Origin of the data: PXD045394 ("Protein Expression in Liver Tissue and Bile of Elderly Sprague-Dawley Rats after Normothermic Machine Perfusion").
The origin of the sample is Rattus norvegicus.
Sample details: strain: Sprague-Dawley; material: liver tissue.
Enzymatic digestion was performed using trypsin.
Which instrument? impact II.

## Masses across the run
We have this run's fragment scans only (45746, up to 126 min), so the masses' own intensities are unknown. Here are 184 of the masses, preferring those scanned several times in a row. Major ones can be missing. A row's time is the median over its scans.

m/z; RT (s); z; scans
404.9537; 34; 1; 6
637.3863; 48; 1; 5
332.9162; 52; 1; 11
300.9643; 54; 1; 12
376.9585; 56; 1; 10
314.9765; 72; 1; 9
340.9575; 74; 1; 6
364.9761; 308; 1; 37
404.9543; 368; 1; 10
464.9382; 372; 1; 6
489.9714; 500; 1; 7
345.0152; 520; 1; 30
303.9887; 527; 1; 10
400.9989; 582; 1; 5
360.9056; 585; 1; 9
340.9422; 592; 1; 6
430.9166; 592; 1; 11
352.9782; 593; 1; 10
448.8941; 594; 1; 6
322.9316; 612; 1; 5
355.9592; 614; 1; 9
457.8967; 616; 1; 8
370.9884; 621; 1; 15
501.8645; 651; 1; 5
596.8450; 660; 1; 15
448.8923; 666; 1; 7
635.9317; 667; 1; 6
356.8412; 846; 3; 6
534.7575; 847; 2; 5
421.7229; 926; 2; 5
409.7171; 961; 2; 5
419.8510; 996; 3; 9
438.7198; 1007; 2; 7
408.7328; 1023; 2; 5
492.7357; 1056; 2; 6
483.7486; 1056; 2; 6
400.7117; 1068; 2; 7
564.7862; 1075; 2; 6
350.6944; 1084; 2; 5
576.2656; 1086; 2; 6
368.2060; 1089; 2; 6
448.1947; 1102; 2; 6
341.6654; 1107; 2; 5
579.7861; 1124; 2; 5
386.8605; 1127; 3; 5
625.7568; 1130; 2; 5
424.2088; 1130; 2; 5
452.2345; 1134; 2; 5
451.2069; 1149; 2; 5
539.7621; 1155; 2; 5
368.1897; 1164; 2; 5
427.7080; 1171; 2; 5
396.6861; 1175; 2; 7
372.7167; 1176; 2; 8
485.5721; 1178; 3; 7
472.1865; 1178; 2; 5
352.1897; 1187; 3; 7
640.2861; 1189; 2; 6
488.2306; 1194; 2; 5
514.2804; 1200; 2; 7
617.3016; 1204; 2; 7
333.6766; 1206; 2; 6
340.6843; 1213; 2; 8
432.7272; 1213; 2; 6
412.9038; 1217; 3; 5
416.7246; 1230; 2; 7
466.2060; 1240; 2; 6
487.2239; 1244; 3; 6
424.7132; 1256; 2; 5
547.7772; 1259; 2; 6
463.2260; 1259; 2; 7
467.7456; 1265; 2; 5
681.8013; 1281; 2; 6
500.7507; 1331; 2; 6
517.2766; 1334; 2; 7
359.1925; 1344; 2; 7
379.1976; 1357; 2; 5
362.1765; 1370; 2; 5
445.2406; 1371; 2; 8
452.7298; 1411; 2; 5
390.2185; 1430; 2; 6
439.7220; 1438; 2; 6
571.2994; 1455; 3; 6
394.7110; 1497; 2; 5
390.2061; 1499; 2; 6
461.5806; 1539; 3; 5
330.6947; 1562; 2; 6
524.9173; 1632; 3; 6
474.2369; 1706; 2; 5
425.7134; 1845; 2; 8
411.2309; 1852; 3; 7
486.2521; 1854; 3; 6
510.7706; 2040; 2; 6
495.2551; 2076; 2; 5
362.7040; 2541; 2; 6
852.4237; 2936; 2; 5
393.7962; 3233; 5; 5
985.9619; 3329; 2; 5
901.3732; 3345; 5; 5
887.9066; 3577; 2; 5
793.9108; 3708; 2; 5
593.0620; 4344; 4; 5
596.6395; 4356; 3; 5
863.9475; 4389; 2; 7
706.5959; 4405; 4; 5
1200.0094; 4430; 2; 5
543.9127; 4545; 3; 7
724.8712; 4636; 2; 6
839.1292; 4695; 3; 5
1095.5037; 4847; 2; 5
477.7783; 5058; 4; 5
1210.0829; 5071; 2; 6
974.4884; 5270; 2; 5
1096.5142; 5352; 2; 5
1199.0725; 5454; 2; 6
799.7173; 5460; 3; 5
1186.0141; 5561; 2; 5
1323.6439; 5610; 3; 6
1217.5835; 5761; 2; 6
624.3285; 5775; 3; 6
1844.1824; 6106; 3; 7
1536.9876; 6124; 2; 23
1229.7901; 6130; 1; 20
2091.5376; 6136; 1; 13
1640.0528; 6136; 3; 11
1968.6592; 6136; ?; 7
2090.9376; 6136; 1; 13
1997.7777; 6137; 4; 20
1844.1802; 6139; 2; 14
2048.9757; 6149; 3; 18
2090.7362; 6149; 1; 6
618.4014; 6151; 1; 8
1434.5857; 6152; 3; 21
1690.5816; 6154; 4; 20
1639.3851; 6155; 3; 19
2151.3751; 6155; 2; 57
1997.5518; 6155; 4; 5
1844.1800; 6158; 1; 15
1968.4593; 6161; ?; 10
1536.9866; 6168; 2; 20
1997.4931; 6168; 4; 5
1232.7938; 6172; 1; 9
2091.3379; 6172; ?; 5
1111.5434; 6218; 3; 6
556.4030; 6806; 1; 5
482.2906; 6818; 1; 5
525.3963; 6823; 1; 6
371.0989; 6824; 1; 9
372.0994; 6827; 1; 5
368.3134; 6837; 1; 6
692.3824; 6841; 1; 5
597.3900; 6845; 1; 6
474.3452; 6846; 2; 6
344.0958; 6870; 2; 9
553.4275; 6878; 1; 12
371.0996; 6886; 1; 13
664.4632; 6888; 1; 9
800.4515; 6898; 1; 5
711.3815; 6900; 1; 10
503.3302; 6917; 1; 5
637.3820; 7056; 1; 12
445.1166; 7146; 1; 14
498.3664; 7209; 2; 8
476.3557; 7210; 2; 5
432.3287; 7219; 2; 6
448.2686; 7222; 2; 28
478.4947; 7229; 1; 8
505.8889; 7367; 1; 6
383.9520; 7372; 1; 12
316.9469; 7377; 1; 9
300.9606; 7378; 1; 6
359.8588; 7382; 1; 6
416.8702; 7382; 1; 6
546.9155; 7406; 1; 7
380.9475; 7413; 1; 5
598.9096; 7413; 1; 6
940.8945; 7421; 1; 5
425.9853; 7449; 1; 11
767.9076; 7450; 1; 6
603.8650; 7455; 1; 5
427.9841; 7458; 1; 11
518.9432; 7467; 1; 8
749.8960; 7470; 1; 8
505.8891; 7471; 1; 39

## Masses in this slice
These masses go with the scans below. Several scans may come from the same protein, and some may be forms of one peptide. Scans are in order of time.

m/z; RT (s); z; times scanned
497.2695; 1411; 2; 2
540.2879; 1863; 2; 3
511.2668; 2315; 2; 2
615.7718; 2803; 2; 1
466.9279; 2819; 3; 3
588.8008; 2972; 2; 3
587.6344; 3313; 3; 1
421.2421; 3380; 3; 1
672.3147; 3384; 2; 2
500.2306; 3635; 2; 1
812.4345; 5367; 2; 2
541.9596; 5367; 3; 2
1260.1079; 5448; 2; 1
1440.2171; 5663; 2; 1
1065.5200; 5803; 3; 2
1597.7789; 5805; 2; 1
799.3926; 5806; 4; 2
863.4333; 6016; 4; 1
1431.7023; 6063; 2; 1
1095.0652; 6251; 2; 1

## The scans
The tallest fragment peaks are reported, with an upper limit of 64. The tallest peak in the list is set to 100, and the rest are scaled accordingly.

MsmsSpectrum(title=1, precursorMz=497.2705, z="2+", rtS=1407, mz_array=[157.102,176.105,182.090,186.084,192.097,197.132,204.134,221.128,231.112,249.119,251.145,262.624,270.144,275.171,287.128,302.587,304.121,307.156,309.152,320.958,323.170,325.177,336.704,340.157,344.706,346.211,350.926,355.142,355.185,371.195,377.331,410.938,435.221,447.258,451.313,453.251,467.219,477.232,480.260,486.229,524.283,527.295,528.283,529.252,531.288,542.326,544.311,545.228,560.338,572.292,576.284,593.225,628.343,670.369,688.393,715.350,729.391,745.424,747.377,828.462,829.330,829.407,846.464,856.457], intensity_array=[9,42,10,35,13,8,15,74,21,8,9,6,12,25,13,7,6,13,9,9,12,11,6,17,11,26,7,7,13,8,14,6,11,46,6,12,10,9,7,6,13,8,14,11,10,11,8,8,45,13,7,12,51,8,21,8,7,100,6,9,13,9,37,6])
Ions assigned: 204.134 is y2 | 275.171 is y3 | 346.211 is y4 | 447.258 is y5 | 560.338 is y6 | 688.393 is y7 | 344.706 is y7++ | 745.424 is y8 | 846.464 is y9 | 249.119 is b2 | 542.326 is y6-H2O | 828.462 is y9-H2O | 231.112 is b2-H2O | 829.407 is b9-H2O | 221.128 is a2
Candidate sequences:
- FTGQITAAGK [0.99]

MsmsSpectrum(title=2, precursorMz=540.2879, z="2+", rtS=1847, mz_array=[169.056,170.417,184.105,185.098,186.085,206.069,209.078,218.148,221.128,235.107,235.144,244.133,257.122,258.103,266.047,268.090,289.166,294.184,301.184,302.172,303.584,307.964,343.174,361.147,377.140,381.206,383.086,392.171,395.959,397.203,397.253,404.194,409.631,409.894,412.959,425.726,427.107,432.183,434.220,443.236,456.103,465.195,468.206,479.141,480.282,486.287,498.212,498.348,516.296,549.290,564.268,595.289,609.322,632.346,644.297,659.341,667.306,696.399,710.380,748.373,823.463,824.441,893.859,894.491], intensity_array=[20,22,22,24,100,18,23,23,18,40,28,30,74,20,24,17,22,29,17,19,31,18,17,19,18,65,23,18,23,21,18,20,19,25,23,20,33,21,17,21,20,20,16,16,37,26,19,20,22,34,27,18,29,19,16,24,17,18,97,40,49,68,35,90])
Ions assigned: 218.148 is y2 | 381.206 is y3 | 480.282 is y4 | 609.322 is y5 | 710.380 is y6 | 823.463 is y7 | 894.491 is y8 | 186.085 is b2 | 257.122 is b3
Candidate sequences:
- GQALTEVYAK [0.99]

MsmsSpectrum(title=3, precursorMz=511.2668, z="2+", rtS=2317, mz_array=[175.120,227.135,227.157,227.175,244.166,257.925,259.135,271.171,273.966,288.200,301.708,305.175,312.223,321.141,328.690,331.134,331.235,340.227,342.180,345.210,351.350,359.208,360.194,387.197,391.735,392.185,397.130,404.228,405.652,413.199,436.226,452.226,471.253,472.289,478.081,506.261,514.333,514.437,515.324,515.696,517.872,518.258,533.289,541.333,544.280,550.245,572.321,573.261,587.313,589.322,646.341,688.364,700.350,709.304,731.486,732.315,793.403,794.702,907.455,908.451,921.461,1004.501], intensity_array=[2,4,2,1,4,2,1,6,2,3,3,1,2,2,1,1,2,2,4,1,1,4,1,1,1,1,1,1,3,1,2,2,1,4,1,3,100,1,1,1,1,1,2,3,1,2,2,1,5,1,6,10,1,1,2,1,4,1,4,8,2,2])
Ions assigned: 175.120 is y1 | 359.208 is y3 | 472.289 is y4 | 587.313 is y5 | 688.364 is y6 | 908.451 is y8 | 342.180 is y3-NH3
Candidate sequences:
- IGYTDLPSR [0.99]

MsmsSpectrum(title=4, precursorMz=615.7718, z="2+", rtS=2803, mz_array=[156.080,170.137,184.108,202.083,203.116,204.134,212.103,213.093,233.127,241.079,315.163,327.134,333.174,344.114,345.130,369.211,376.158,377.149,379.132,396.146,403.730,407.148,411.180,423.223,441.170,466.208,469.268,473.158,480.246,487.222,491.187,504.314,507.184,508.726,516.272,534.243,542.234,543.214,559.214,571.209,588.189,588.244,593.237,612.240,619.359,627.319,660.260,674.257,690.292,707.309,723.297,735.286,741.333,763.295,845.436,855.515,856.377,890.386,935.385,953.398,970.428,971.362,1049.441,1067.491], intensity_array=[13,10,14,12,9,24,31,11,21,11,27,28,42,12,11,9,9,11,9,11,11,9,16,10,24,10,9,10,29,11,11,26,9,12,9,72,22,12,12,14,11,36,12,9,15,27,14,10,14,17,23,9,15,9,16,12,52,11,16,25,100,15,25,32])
Ions assigned: 204.134 is y2 | 333.174 is y3 | 480.246 is y4 | 627.319 is y5 | 856.377 is y7 | 970.428 is y8 | 1067.491 is y9 | 534.243 is y9++ | 315.163 is y3-H2O | 953.398 is y8-NH3 | 473.158 is b4-NH3 | 233.127 is a2 | 441.170 is internal-PNDN | 491.187 is internal-NDNF | 588.244 is internal-PNDNF
Candidate sequences:
- YPNDNFFEGK [0.99]

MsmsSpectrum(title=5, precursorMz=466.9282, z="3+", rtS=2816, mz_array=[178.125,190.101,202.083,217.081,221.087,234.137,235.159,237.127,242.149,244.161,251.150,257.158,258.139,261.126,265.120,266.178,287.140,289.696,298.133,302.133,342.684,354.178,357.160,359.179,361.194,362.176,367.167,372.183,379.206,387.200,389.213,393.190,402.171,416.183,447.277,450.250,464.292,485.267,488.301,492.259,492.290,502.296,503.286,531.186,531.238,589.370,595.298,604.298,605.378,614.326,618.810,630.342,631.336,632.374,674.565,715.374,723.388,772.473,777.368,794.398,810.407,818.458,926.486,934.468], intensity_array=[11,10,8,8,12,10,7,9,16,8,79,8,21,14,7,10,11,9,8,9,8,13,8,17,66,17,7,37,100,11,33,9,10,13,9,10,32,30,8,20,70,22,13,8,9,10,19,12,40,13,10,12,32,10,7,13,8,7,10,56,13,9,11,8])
Ions assigned: 389.213 is y3 | 502.296 is y4 | 631.336 is y5 | 794.398 is y6 | 251.150 is b2 | 379.206 is b3 | 492.290 is b4 | 605.378 is b5 | 257.158 is y2-H2O | 258.139 is y2-NH3 | 372.183 is y3-NH3 | 485.267 is y4-NH3 | 777.368 is y6-NH3 | 361.194 is b3-H2O | 362.176 is b3-NH3 | 242.149 is internal-LQ
Candidate sequences:
- HLQIIYEINQK [0.99]

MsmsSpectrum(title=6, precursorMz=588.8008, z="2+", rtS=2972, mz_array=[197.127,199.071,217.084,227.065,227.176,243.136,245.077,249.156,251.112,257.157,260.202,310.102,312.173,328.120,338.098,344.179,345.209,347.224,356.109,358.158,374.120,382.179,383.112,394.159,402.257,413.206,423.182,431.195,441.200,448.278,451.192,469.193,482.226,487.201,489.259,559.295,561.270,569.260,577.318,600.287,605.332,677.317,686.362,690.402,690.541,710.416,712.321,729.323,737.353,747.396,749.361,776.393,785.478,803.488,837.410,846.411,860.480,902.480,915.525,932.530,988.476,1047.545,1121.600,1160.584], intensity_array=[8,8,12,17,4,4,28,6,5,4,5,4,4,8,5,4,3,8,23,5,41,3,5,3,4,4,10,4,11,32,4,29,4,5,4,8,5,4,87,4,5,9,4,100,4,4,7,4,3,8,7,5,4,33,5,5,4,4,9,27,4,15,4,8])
Ions assigned: nothing assigned
Candidate sequences: unknown

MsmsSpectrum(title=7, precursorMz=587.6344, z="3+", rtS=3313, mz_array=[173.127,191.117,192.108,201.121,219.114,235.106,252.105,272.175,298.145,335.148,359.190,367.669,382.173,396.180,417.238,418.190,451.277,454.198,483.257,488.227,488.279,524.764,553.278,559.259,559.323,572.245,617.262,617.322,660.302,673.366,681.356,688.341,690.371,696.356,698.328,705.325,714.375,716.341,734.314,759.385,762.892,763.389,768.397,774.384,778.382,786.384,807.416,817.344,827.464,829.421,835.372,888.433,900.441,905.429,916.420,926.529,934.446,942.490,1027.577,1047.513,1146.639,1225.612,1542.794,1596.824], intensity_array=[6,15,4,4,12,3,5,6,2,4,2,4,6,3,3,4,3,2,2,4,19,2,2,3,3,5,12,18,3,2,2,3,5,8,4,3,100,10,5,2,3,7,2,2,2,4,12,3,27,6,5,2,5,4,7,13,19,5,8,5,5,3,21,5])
Ions assigned: 417.238 is y3 | 488.279 is y4 | 617.322 is y5 | 714.375 is y6 | 827.464 is y7 | 926.529 is y8 | 1027.577 is y9 | 690.371 is y12++ | 1542.794 is y13 | 807.416 is y14++ | 219.114 is b2 | 382.173 is b3 | 734.314 is b6 | 367.669 is b6++ | 835.372 is b7 | 418.190 is b7++ | 934.446 is b8 | 1047.513 is b9 | 696.356 is y6-H2O | 1146.639 is y10-H2O | 681.356 is y12-H2O++ | 762.892 is y13-H2O++ | 763.389 is y13-NH3++ | 1596.824 is y14-NH3 | 916.420 is b8-H2O | 191.117 is a2 | 235.106 is internal-AY
Candidate sequences:
- FAYTNHTVLPEALER [0.99]

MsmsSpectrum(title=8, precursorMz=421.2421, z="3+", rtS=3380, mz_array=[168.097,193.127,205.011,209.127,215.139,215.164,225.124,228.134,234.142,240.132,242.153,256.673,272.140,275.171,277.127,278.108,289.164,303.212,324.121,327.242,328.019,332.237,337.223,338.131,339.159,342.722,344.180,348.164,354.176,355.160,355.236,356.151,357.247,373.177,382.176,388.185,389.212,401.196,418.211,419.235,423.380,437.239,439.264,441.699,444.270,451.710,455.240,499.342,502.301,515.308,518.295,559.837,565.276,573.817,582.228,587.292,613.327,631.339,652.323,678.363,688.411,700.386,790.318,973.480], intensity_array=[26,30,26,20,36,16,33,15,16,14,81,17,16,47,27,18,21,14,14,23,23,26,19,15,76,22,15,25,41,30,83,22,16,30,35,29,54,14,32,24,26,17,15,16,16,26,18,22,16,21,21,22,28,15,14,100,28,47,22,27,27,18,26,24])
Relative to scan 5, this peptide measures about 137.06 Da lighter. The peaks in common include that scan's y3, y4 and y5. Shifted by that mass: scan 5's b3 to 242.153 (b2 here), b4 to 355.236 (b3 here).
Ions assigned: 275.171 is y2 | 389.212 is y3 | 502.301 is y4 | 631.339 is y5 | 242.153 is b2 | 355.236 is b3 | 613.327 is y5-H2O | 225.124 is b2-NH3 | 337.223 is b3-H2O | 327.242 is a3 | 518.295 is internal-QIIY
Candidate sequences:
- LQIIYEINQK [0.99]

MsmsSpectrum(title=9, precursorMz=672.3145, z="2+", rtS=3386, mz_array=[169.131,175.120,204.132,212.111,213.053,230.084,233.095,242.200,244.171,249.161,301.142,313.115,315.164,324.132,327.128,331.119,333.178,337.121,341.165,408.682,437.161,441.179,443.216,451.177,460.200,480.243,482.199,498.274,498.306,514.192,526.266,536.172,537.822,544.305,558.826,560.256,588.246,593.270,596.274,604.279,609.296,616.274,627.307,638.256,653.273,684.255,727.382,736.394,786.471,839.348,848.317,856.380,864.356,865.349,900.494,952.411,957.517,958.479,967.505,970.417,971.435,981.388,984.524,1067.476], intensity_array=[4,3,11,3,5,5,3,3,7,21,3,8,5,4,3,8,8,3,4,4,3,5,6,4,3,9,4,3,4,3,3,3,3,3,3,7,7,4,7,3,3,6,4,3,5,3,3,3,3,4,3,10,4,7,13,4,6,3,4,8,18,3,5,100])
Against scan 4, the neutral mass is about 113.09 Da heavier. Recurring here: scan 4's y2, y3, y4, y5, y7, y8 and y9.
Ions assigned: 204.132 is y2 | 333.178 is y3 | 480.243 is y4 | 627.307 is y5 | 856.380 is y7 | 970.417 is y8 | 1067.476 is y9 | 315.164 is y3-H2O | 609.296 is y5-H2O | 839.348 is y7-NH3 | 952.411 is y8-H2O | 249.161 is a2 | 327.128 is internal-PND
Candidate sequences:
- LYPNDNFFEGK [0.99]

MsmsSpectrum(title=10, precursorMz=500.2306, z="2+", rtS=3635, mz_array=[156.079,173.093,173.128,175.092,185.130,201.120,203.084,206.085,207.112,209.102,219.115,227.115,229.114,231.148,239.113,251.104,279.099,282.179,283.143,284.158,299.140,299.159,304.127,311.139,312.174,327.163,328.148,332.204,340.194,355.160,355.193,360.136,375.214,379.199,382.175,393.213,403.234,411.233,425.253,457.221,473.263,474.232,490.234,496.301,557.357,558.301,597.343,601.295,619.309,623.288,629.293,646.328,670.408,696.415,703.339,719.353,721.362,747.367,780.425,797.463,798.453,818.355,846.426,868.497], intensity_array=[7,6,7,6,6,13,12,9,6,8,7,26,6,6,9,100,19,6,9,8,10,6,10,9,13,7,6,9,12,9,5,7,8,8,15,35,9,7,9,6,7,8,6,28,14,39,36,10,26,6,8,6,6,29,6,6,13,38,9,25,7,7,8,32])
Ions assigned: 156.079 is y1 | 227.115 is y2 | 340.194 is y3 | 411.233 is y4 | 558.301 is y5 | 721.362 is y6 | 279.099 is b2 | 209.102 is y2-H2O | 251.104 is a2 | 382.175 is internal-YFA | 403.234 is internal-FALA
Candidate sequences:
- DYYFALAH [0.99]

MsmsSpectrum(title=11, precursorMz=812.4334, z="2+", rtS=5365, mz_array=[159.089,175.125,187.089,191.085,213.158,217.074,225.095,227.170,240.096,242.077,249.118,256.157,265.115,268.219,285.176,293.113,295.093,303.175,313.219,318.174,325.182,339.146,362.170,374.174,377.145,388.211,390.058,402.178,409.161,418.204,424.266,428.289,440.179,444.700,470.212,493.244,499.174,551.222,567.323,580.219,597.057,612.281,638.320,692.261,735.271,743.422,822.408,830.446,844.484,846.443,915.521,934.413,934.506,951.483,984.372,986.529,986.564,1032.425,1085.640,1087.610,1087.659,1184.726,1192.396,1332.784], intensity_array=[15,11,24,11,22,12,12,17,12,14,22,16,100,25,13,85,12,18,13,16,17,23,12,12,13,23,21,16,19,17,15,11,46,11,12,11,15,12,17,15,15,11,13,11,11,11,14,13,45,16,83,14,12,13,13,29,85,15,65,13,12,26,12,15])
Ions assigned: 844.484 is y7 | 915.521 is y8 | 986.564 is y9 | 1085.640 is y10 | 293.113 is b2 | 440.179 is b3 | 638.320 is b5 | 265.115 is a2
Candidate sequences:
- EYFVVAATLQDVIR [0.70]

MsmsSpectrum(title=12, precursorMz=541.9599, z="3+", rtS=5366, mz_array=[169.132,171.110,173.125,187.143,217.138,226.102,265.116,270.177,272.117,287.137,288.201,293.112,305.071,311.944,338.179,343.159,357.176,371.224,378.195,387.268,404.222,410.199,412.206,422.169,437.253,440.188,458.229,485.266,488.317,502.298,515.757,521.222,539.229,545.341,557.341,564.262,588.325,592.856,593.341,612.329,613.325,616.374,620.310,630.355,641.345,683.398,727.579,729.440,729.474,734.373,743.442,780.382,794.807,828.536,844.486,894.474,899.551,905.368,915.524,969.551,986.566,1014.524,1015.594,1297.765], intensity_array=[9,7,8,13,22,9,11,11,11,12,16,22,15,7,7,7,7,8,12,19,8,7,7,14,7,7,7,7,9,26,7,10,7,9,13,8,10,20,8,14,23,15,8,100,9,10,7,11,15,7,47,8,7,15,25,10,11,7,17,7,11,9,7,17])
Ions assigned: 288.201 is y2 | 387.268 is y3 | 502.298 is y4 | 630.355 is y5 | 743.442 is y6 | 844.486 is y7 | 915.524 is y8 | 986.566 is y9 | 592.856 is y11++ | 293.112 is b2 | 440.188 is b3 | 780.382 is b7 | 485.266 is y4-NH3 | 613.325 is y5-NH3 | 969.551 is y9-NH3 | 422.169 is b3-H2O | 620.310 is b5-H2O | 265.116 is a2 | 171.110 is internal-VA | 343.159 is internal-QDV | 357.176 is internal-LQD
Candidate sequences:
- EYFVVAATLQDVIR [0.99]

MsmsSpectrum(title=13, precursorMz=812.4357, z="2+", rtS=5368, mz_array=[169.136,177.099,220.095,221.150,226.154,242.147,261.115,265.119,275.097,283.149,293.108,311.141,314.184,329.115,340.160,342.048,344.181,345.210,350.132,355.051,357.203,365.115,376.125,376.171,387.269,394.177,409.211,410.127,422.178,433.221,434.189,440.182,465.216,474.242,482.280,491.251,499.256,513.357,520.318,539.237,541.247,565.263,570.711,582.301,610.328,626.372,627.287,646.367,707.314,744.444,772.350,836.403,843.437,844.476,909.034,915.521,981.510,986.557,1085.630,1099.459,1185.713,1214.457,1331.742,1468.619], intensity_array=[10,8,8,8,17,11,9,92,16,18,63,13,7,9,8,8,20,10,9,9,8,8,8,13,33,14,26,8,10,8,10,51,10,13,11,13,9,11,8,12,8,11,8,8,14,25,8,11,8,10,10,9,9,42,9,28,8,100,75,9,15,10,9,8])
Same neutral mass as scan 12, at another charge and at about the same time. Shared peaks include that scan's b2, b3, y3, y7, y8 and y9.
Ions assigned: 387.269 is y3 | 844.476 is y7 | 915.521 is y8 | 986.557 is y9 | 1085.630 is y10 | 1331.742 is y12 | 293.108 is b2 | 440.182 is b3 | 539.237 is b4 | 275.097 is b2-H2O | 422.178 is b3-H2O | 265.119 is a2 | 242.147 is internal-LQ
Candidate sequences:
- EYFVVAATLQDVIR [0.99]

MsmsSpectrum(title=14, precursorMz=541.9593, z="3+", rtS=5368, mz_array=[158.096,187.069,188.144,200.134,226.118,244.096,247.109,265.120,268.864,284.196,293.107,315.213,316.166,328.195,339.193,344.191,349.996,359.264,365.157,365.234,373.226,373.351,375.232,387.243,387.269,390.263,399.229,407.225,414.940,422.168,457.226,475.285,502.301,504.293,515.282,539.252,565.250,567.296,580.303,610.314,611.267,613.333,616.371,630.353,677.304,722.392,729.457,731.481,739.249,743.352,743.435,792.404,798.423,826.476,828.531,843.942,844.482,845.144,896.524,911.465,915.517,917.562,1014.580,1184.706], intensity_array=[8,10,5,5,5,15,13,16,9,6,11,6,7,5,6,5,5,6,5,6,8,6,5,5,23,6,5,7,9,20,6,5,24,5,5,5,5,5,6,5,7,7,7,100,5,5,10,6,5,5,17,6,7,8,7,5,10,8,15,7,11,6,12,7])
The same neutral mass as scan 13, in a different charge state and at about the same time. The peaks in common include that scan's b2, y3, y7 and y8.
Ions assigned: 387.269 is y3 | 502.301 is y4 | 630.353 is y5 | 743.435 is y6 | 844.482 is y7 | 915.517 is y8 | 1184.706 is y11 | 293.107 is b2 | 539.252 is b4 | 613.333 is y5-NH3 | 826.476 is y7-H2O | 422.168 is b3-H2O | 265.120 is a2
Candidate sequences:
- EYFVVAATLQDVIR [0.99]

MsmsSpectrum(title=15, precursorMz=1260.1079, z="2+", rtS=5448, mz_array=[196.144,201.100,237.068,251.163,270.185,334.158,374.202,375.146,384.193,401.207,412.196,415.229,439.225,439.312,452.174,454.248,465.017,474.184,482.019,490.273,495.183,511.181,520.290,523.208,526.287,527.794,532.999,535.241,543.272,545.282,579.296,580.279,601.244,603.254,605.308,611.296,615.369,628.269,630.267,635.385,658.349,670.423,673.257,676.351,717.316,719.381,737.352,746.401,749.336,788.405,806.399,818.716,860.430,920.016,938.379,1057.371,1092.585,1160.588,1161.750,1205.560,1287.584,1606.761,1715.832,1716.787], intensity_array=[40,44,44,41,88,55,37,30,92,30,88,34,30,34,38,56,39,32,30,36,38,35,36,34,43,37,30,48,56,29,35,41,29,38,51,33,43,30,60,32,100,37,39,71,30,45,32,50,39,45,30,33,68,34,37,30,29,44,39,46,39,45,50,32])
Ions assigned: 658.349 is y5 | 1715.832 is y15 | 605.308 is b5 | 676.351 is b6 | 415.229 is y3-NH3 | 737.352 is y13-NH3++
Candidate sequences:
- LASFWAQPQDAFSPEVSPEVWK [0.60]

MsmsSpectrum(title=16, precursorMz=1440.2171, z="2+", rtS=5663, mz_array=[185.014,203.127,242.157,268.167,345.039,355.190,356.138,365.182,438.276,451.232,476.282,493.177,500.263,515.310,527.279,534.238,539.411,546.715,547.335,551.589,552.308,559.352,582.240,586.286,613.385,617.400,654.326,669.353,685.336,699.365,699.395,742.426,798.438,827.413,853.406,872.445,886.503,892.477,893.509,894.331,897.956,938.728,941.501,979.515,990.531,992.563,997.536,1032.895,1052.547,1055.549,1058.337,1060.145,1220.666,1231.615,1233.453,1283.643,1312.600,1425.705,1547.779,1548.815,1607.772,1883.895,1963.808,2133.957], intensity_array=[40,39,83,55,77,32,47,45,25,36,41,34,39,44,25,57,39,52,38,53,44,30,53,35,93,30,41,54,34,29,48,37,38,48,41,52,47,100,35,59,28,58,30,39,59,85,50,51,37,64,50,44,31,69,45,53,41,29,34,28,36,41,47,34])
Ions assigned: 476.282 is y4 | 892.477 is y8 | 1055.549 is y9 | 1283.643 is y11 | 1547.779 is y13 | 997.536 is b10 | 1231.615 is b12 | 552.308 is b6-H2O | 979.515 is b10-H2O
Candidate sequences:
- QAVTLGQDLAAYTTYEVYPTFAVTTR [0.90]

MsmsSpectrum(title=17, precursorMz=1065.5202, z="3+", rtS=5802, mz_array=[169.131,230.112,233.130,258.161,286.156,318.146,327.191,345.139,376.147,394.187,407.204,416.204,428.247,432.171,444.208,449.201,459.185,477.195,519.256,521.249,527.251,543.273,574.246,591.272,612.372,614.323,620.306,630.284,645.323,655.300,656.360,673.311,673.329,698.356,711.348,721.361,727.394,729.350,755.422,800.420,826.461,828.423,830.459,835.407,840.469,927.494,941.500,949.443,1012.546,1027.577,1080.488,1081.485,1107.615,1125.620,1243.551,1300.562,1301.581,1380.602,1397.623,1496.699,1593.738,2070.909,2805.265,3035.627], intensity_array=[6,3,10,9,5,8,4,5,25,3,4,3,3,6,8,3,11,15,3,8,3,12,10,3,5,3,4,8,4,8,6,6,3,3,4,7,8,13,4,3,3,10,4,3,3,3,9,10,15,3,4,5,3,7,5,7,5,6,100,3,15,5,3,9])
Ions assigned: 407.204 is y3 | 521.249 is y4 | 620.306 is y5 | 721.361 is y6 | 835.407 is y7 | 949.443 is y8 | 1080.488 is y9 | 1243.551 is y10 | 1300.562 is y11 | 1397.623 is y12 | 1496.699 is y13 | 1593.738 is y14 | 286.156 is b2 | 630.284 is b5 | 729.350 is b6 | 828.423 is b7 | 941.500 is b8 | 1012.546 is b9 | 1125.620 is b10 | 1380.602 is y12-NH3 | 711.348 is b6-H2O | 1107.615 is b10-H2O | 258.161 is a2 | 800.420 is a7 | 230.112 is internal-TQ | 345.139 is internal-DTQ | 376.147 is internal-PYD | 428.247 is internal-TQVV | 444.208 is internal-VDTQ | 477.195 is internal-PYDT | 574.246 is internal-PYDTP | 673.311 is internal-PYDTPV | 1081.485 is y9 M+1
Candidate sequences:
- WVDTQVVLALPYDTPVPGYMNNTVNTMR [0.99]

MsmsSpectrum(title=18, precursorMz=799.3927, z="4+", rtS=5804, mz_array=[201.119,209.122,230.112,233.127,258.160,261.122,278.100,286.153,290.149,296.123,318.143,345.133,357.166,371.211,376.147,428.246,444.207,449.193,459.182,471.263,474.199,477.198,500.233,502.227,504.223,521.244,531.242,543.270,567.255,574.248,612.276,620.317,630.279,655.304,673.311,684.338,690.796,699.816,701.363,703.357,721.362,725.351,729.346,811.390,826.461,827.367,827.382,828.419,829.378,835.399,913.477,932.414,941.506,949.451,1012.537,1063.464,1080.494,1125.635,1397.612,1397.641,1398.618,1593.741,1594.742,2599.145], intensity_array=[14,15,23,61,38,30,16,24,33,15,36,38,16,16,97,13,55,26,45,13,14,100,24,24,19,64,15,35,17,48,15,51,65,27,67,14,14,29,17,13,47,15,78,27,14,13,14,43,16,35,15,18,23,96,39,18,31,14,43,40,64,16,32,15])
Same neutral mass as scan 17, at another charge and at about the same time. Recurring here: that scan's y4, y5, y6, y7, y8, y9, y12 and y14.
Ions assigned: 521.244 is y4 | 261.122 is y4++ | 620.317 is y5 | 721.362 is y6 | 835.399 is y7 | 949.451 is y8 | 1080.494 is y9 | 1397.641 is y12 | 1593.741 is y14 | 286.153 is b2 | 502.227 is b4 | 630.279 is b5 | 729.346 is b6 | 828.419 is b7 | 941.506 is b8 | 1012.537 is b9 | 1125.635 is b10 | 504.223 is y4-NH3 | 703.357 is y6-H2O | 932.414 is y8-NH3 | 1063.464 is y9-NH3 | 690.796 is y12-NH3++ | 612.276 is b5-H2O | 811.390 is b7-NH3 | 258.160 is a2 | 230.112 is internal-TQ | 318.143 is internal-PGY | 376.147 is internal-PYD | 428.246 is internal-TQVV | 444.207 is internal-VDTQ | 477.198 is internal-PYDT | 574.248 is internal-PYDTP | 673.311 is internal-PYDTPV
Candidate sequences:
- WVDTQVVLALPYDTPVPGYMNNTVNTMR [0.99]

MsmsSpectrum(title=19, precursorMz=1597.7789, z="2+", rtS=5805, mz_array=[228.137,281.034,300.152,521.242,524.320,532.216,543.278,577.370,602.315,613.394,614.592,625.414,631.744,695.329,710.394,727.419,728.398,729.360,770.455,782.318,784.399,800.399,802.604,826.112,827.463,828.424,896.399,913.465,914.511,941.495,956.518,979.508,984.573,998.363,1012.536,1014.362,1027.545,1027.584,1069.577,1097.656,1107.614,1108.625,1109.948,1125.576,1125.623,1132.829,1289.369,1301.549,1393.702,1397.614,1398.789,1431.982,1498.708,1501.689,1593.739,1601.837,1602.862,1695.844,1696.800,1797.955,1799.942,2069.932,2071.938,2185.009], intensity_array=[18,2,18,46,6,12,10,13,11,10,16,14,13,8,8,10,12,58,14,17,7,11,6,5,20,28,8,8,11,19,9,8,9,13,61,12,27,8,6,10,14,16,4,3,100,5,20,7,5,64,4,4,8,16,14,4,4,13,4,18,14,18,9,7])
The same neutral mass as scan 18, at another charge and at about the same time. Recurring here: scan 18's b6, b7, b8, b9, b10, y4, y12 and y14.
Ions assigned: 521.242 is y4 | 1397.614 is y12 | 1593.739 is y14 | 2069.932 is y18 | 729.360 is b6 | 828.424 is b7 | 941.495 is b8 | 1012.536 is b9 | 1125.623 is b10 | 1601.837 is b14 | 1797.955 is b16 | 602.315 is y5-H2O | 896.399 is y16-H2O++ | 1107.614 is b10-H2O | 1108.625 is b10-NH3
Candidate sequences:
- WVDTQVVLALPYDTPVPGYMNNTVNTMR [0.90]

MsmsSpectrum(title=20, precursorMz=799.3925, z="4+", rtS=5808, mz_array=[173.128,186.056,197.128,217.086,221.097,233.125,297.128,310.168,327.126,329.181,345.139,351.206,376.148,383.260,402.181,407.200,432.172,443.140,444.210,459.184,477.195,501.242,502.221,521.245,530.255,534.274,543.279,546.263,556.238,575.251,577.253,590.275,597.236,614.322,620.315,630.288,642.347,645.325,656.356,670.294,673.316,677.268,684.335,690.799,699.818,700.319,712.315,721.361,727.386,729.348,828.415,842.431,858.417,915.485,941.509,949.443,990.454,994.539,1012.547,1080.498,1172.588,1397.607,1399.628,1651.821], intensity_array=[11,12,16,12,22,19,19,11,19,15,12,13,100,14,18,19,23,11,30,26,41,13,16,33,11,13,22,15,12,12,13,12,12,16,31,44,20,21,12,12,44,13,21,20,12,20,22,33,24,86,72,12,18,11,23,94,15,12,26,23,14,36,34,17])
Same precursor as scan 18 and at about the same time. Shared peaks include scan 18's b7, b8, b9, y4, y5, y6, y8 and y9.
Ions assigned: 407.200 is y3 | 521.245 is y4 | 620.315 is y5 | 721.361 is y6 | 949.443 is y8 | 1080.498 is y9 | 1397.607 is y12 | 502.221 is b4 | 630.288 is b5 | 729.348 is b6 | 828.415 is b7 | 941.509 is b8 | 1012.547 is b9 | 690.799 is y12-NH3++ | 712.315 is b6-NH3 | 994.539 is b9-H2O | 327.126 is internal-DTQ-H2O | 329.181 is internal-TQV | 345.139 is internal-DTQ | 376.148 is internal-PYD | 383.260 is internal-VVLA | 477.195 is internal-PYDT | 673.316 is internal-PYDTPV | 677.268 is internal-PGYMNN
Candidate sequences:
- WVDTQVVLALPYDTPVPGYMNNTVNTMR [0.90]

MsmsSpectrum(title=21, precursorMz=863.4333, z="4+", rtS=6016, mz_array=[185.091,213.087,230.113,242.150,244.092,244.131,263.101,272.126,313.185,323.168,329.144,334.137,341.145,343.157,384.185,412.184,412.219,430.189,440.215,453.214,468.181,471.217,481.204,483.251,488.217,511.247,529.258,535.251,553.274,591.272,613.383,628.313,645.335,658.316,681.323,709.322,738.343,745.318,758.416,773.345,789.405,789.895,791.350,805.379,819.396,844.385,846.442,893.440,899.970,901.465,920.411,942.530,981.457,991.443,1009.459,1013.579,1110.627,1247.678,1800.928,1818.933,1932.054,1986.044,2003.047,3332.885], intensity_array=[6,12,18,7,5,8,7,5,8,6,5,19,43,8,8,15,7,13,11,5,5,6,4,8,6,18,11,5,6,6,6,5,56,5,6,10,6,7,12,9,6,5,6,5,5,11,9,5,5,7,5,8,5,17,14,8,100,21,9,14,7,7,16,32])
Ions assigned: 645.335 is y5 | 323.168 is y5++ | 758.416 is y6 | 942.530 is y8 | 1013.579 is y9 | 1110.627 is y10 | 1247.678 is y11 | 789.405 is y14++ | 1818.933 is y16 | 1932.054 is y17 | 2003.047 is y18 | 272.126 is b3 | 329.144 is b4 | 430.189 is b5 | 529.258 is b6 | 791.350 is b8 | 1009.459 is b10 | 628.313 is y5-NH3 | 1800.928 is y16-H2O | 901.465 is y16-NH3++ | 1986.044 is y18-NH3 | 412.184 is b5-H2O | 511.247 is b6-H2O | 658.316 is b7-H2O | 773.345 is b8-H2O | 844.385 is b9-H2O | 991.443 is b10-H2O | 244.131 is a3 | 981.457 is a10 | 185.091 is internal-PD-CO | 213.087 is internal-PD | 242.150 is internal-IQ | 244.092 is internal-DQ | 263.101 is internal-FD | 313.185 is internal-AIQ | 334.137 is internal-FDA | 341.145 is internal-PDQ | 343.157 is internal-DQV | 468.181 is internal-NDTH | 471.217 is internal-QLND | 481.204 is internal-FDAF
Candidate sequences:
- DGVGTVFDAFPDQVAIQLNDTHPALAIPELMR [0.99]

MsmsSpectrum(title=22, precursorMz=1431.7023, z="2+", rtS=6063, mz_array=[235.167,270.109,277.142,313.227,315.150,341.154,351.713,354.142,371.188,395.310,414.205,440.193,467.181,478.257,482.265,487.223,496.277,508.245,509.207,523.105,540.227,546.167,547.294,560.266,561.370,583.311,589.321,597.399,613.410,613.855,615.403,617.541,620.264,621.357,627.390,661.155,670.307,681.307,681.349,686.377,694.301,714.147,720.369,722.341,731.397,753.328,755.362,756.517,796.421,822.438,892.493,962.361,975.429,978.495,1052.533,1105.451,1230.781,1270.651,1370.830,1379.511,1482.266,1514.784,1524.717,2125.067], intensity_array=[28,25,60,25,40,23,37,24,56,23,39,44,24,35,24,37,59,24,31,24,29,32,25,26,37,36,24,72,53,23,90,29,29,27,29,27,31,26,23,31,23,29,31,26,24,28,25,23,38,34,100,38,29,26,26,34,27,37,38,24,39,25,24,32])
Ions assigned: 892.493 is y8 | 496.277 is b5 | 681.349 is b7 | 478.257 is b5-H2O
Candidate sequences:
- [Gln->pyro-Glu]-QAVTLGQDLAAYTTYEVYPTFAVTTR [0.60]

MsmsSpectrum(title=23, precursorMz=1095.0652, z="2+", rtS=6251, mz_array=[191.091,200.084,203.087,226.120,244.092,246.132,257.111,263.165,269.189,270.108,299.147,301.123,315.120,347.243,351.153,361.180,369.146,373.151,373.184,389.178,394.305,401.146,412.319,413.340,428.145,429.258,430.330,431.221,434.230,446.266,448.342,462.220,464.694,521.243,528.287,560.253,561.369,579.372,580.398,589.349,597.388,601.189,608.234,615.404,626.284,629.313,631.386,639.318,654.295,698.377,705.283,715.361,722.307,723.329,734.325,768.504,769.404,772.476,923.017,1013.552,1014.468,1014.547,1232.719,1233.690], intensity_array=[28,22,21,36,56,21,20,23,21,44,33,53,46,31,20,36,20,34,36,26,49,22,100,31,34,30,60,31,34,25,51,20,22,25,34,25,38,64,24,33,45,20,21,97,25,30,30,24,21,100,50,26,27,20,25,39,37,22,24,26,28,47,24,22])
Ions assigned: 698.377 is y6 | 1013.552 is y9 | 722.307 is b6 | 705.283 is b6-NH3
Candidate sequences:
- ALYENMLVELPFAGFFLSK [0.60]

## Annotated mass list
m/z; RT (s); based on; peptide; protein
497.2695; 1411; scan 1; FTGQITAAGK; Nnt
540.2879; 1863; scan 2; GQALTEVYAK; Hdlbp
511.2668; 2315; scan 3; IGYTDLPSR; Nnt
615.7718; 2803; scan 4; YPNDNFFEGK; Pygl (or a close relative)
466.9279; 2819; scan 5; HLQIIYEINQK; Pygl
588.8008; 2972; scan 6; no label; -
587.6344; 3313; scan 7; FAYTNHTVLPEALER; Pygl
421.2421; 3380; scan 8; LQIIYEINQK; Pygl
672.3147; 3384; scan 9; LYPNDNFFEGK; Pygl (or a close relative)
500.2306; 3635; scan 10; DYYFALAH; Pygl (or a close relative)
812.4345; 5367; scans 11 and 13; EYFVVAATLQDVIR; Pygl
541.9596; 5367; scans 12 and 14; EYFVVAATLQDVIR; Pygl
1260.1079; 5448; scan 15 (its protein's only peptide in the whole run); LASFWAQPQDAFSPEVSPEVWK (uncertain); Agk, if the peptide is right (rests on one peptide)
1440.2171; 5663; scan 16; QAVTLGQDLAAYTTYEVYPTFAVTTR; A1cf
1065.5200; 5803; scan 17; WVDTQVVLALPYDTPVPGYMNNTVNTMR; Pygl
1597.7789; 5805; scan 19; WVDTQVVLALPYDTPVPGYMNNTVNTMR; Pygl
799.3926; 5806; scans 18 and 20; WVDTQVVLALPYDTPVPGYMNNTVNTMR; Pygl
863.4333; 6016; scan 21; DGVGTVFDAFPDQVAIQLNDTHPALAIPELMR; Pygl
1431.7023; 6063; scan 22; [Gln->pyro-Glu]-QAVTLGQDLAAYTTYEVYPTFAVTTR (uncertain); A1cf, if the peptide is right
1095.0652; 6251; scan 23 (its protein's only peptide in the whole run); ALYENMLVELPFAGFFLSK (uncertain); Ube3c, if the peptide is right (rests on one peptide)

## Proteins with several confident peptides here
- Scans 1 and 3: 2 peptides of proton-translocating NAD(P)(+) transhydrogenase (Nnt, A0A8I6A0P0). These scans cover residues 270-279 and 426-434 of its 1141 residues.
- Scans 4, 5, 7, 8, 9, 10, 12, 13, 14, 17, 18, 19, 20 and 21: 9 peptides of Glycogen phosphorylase, liver form (Pygl, P09811). These scans cover residues 51-58, 216-243, 280-290, 297-310, 321-352, 373-387 and 400-410 of its 850 residues. 3 of the peptides could also come from a close relative. Scan 11 may belong here too.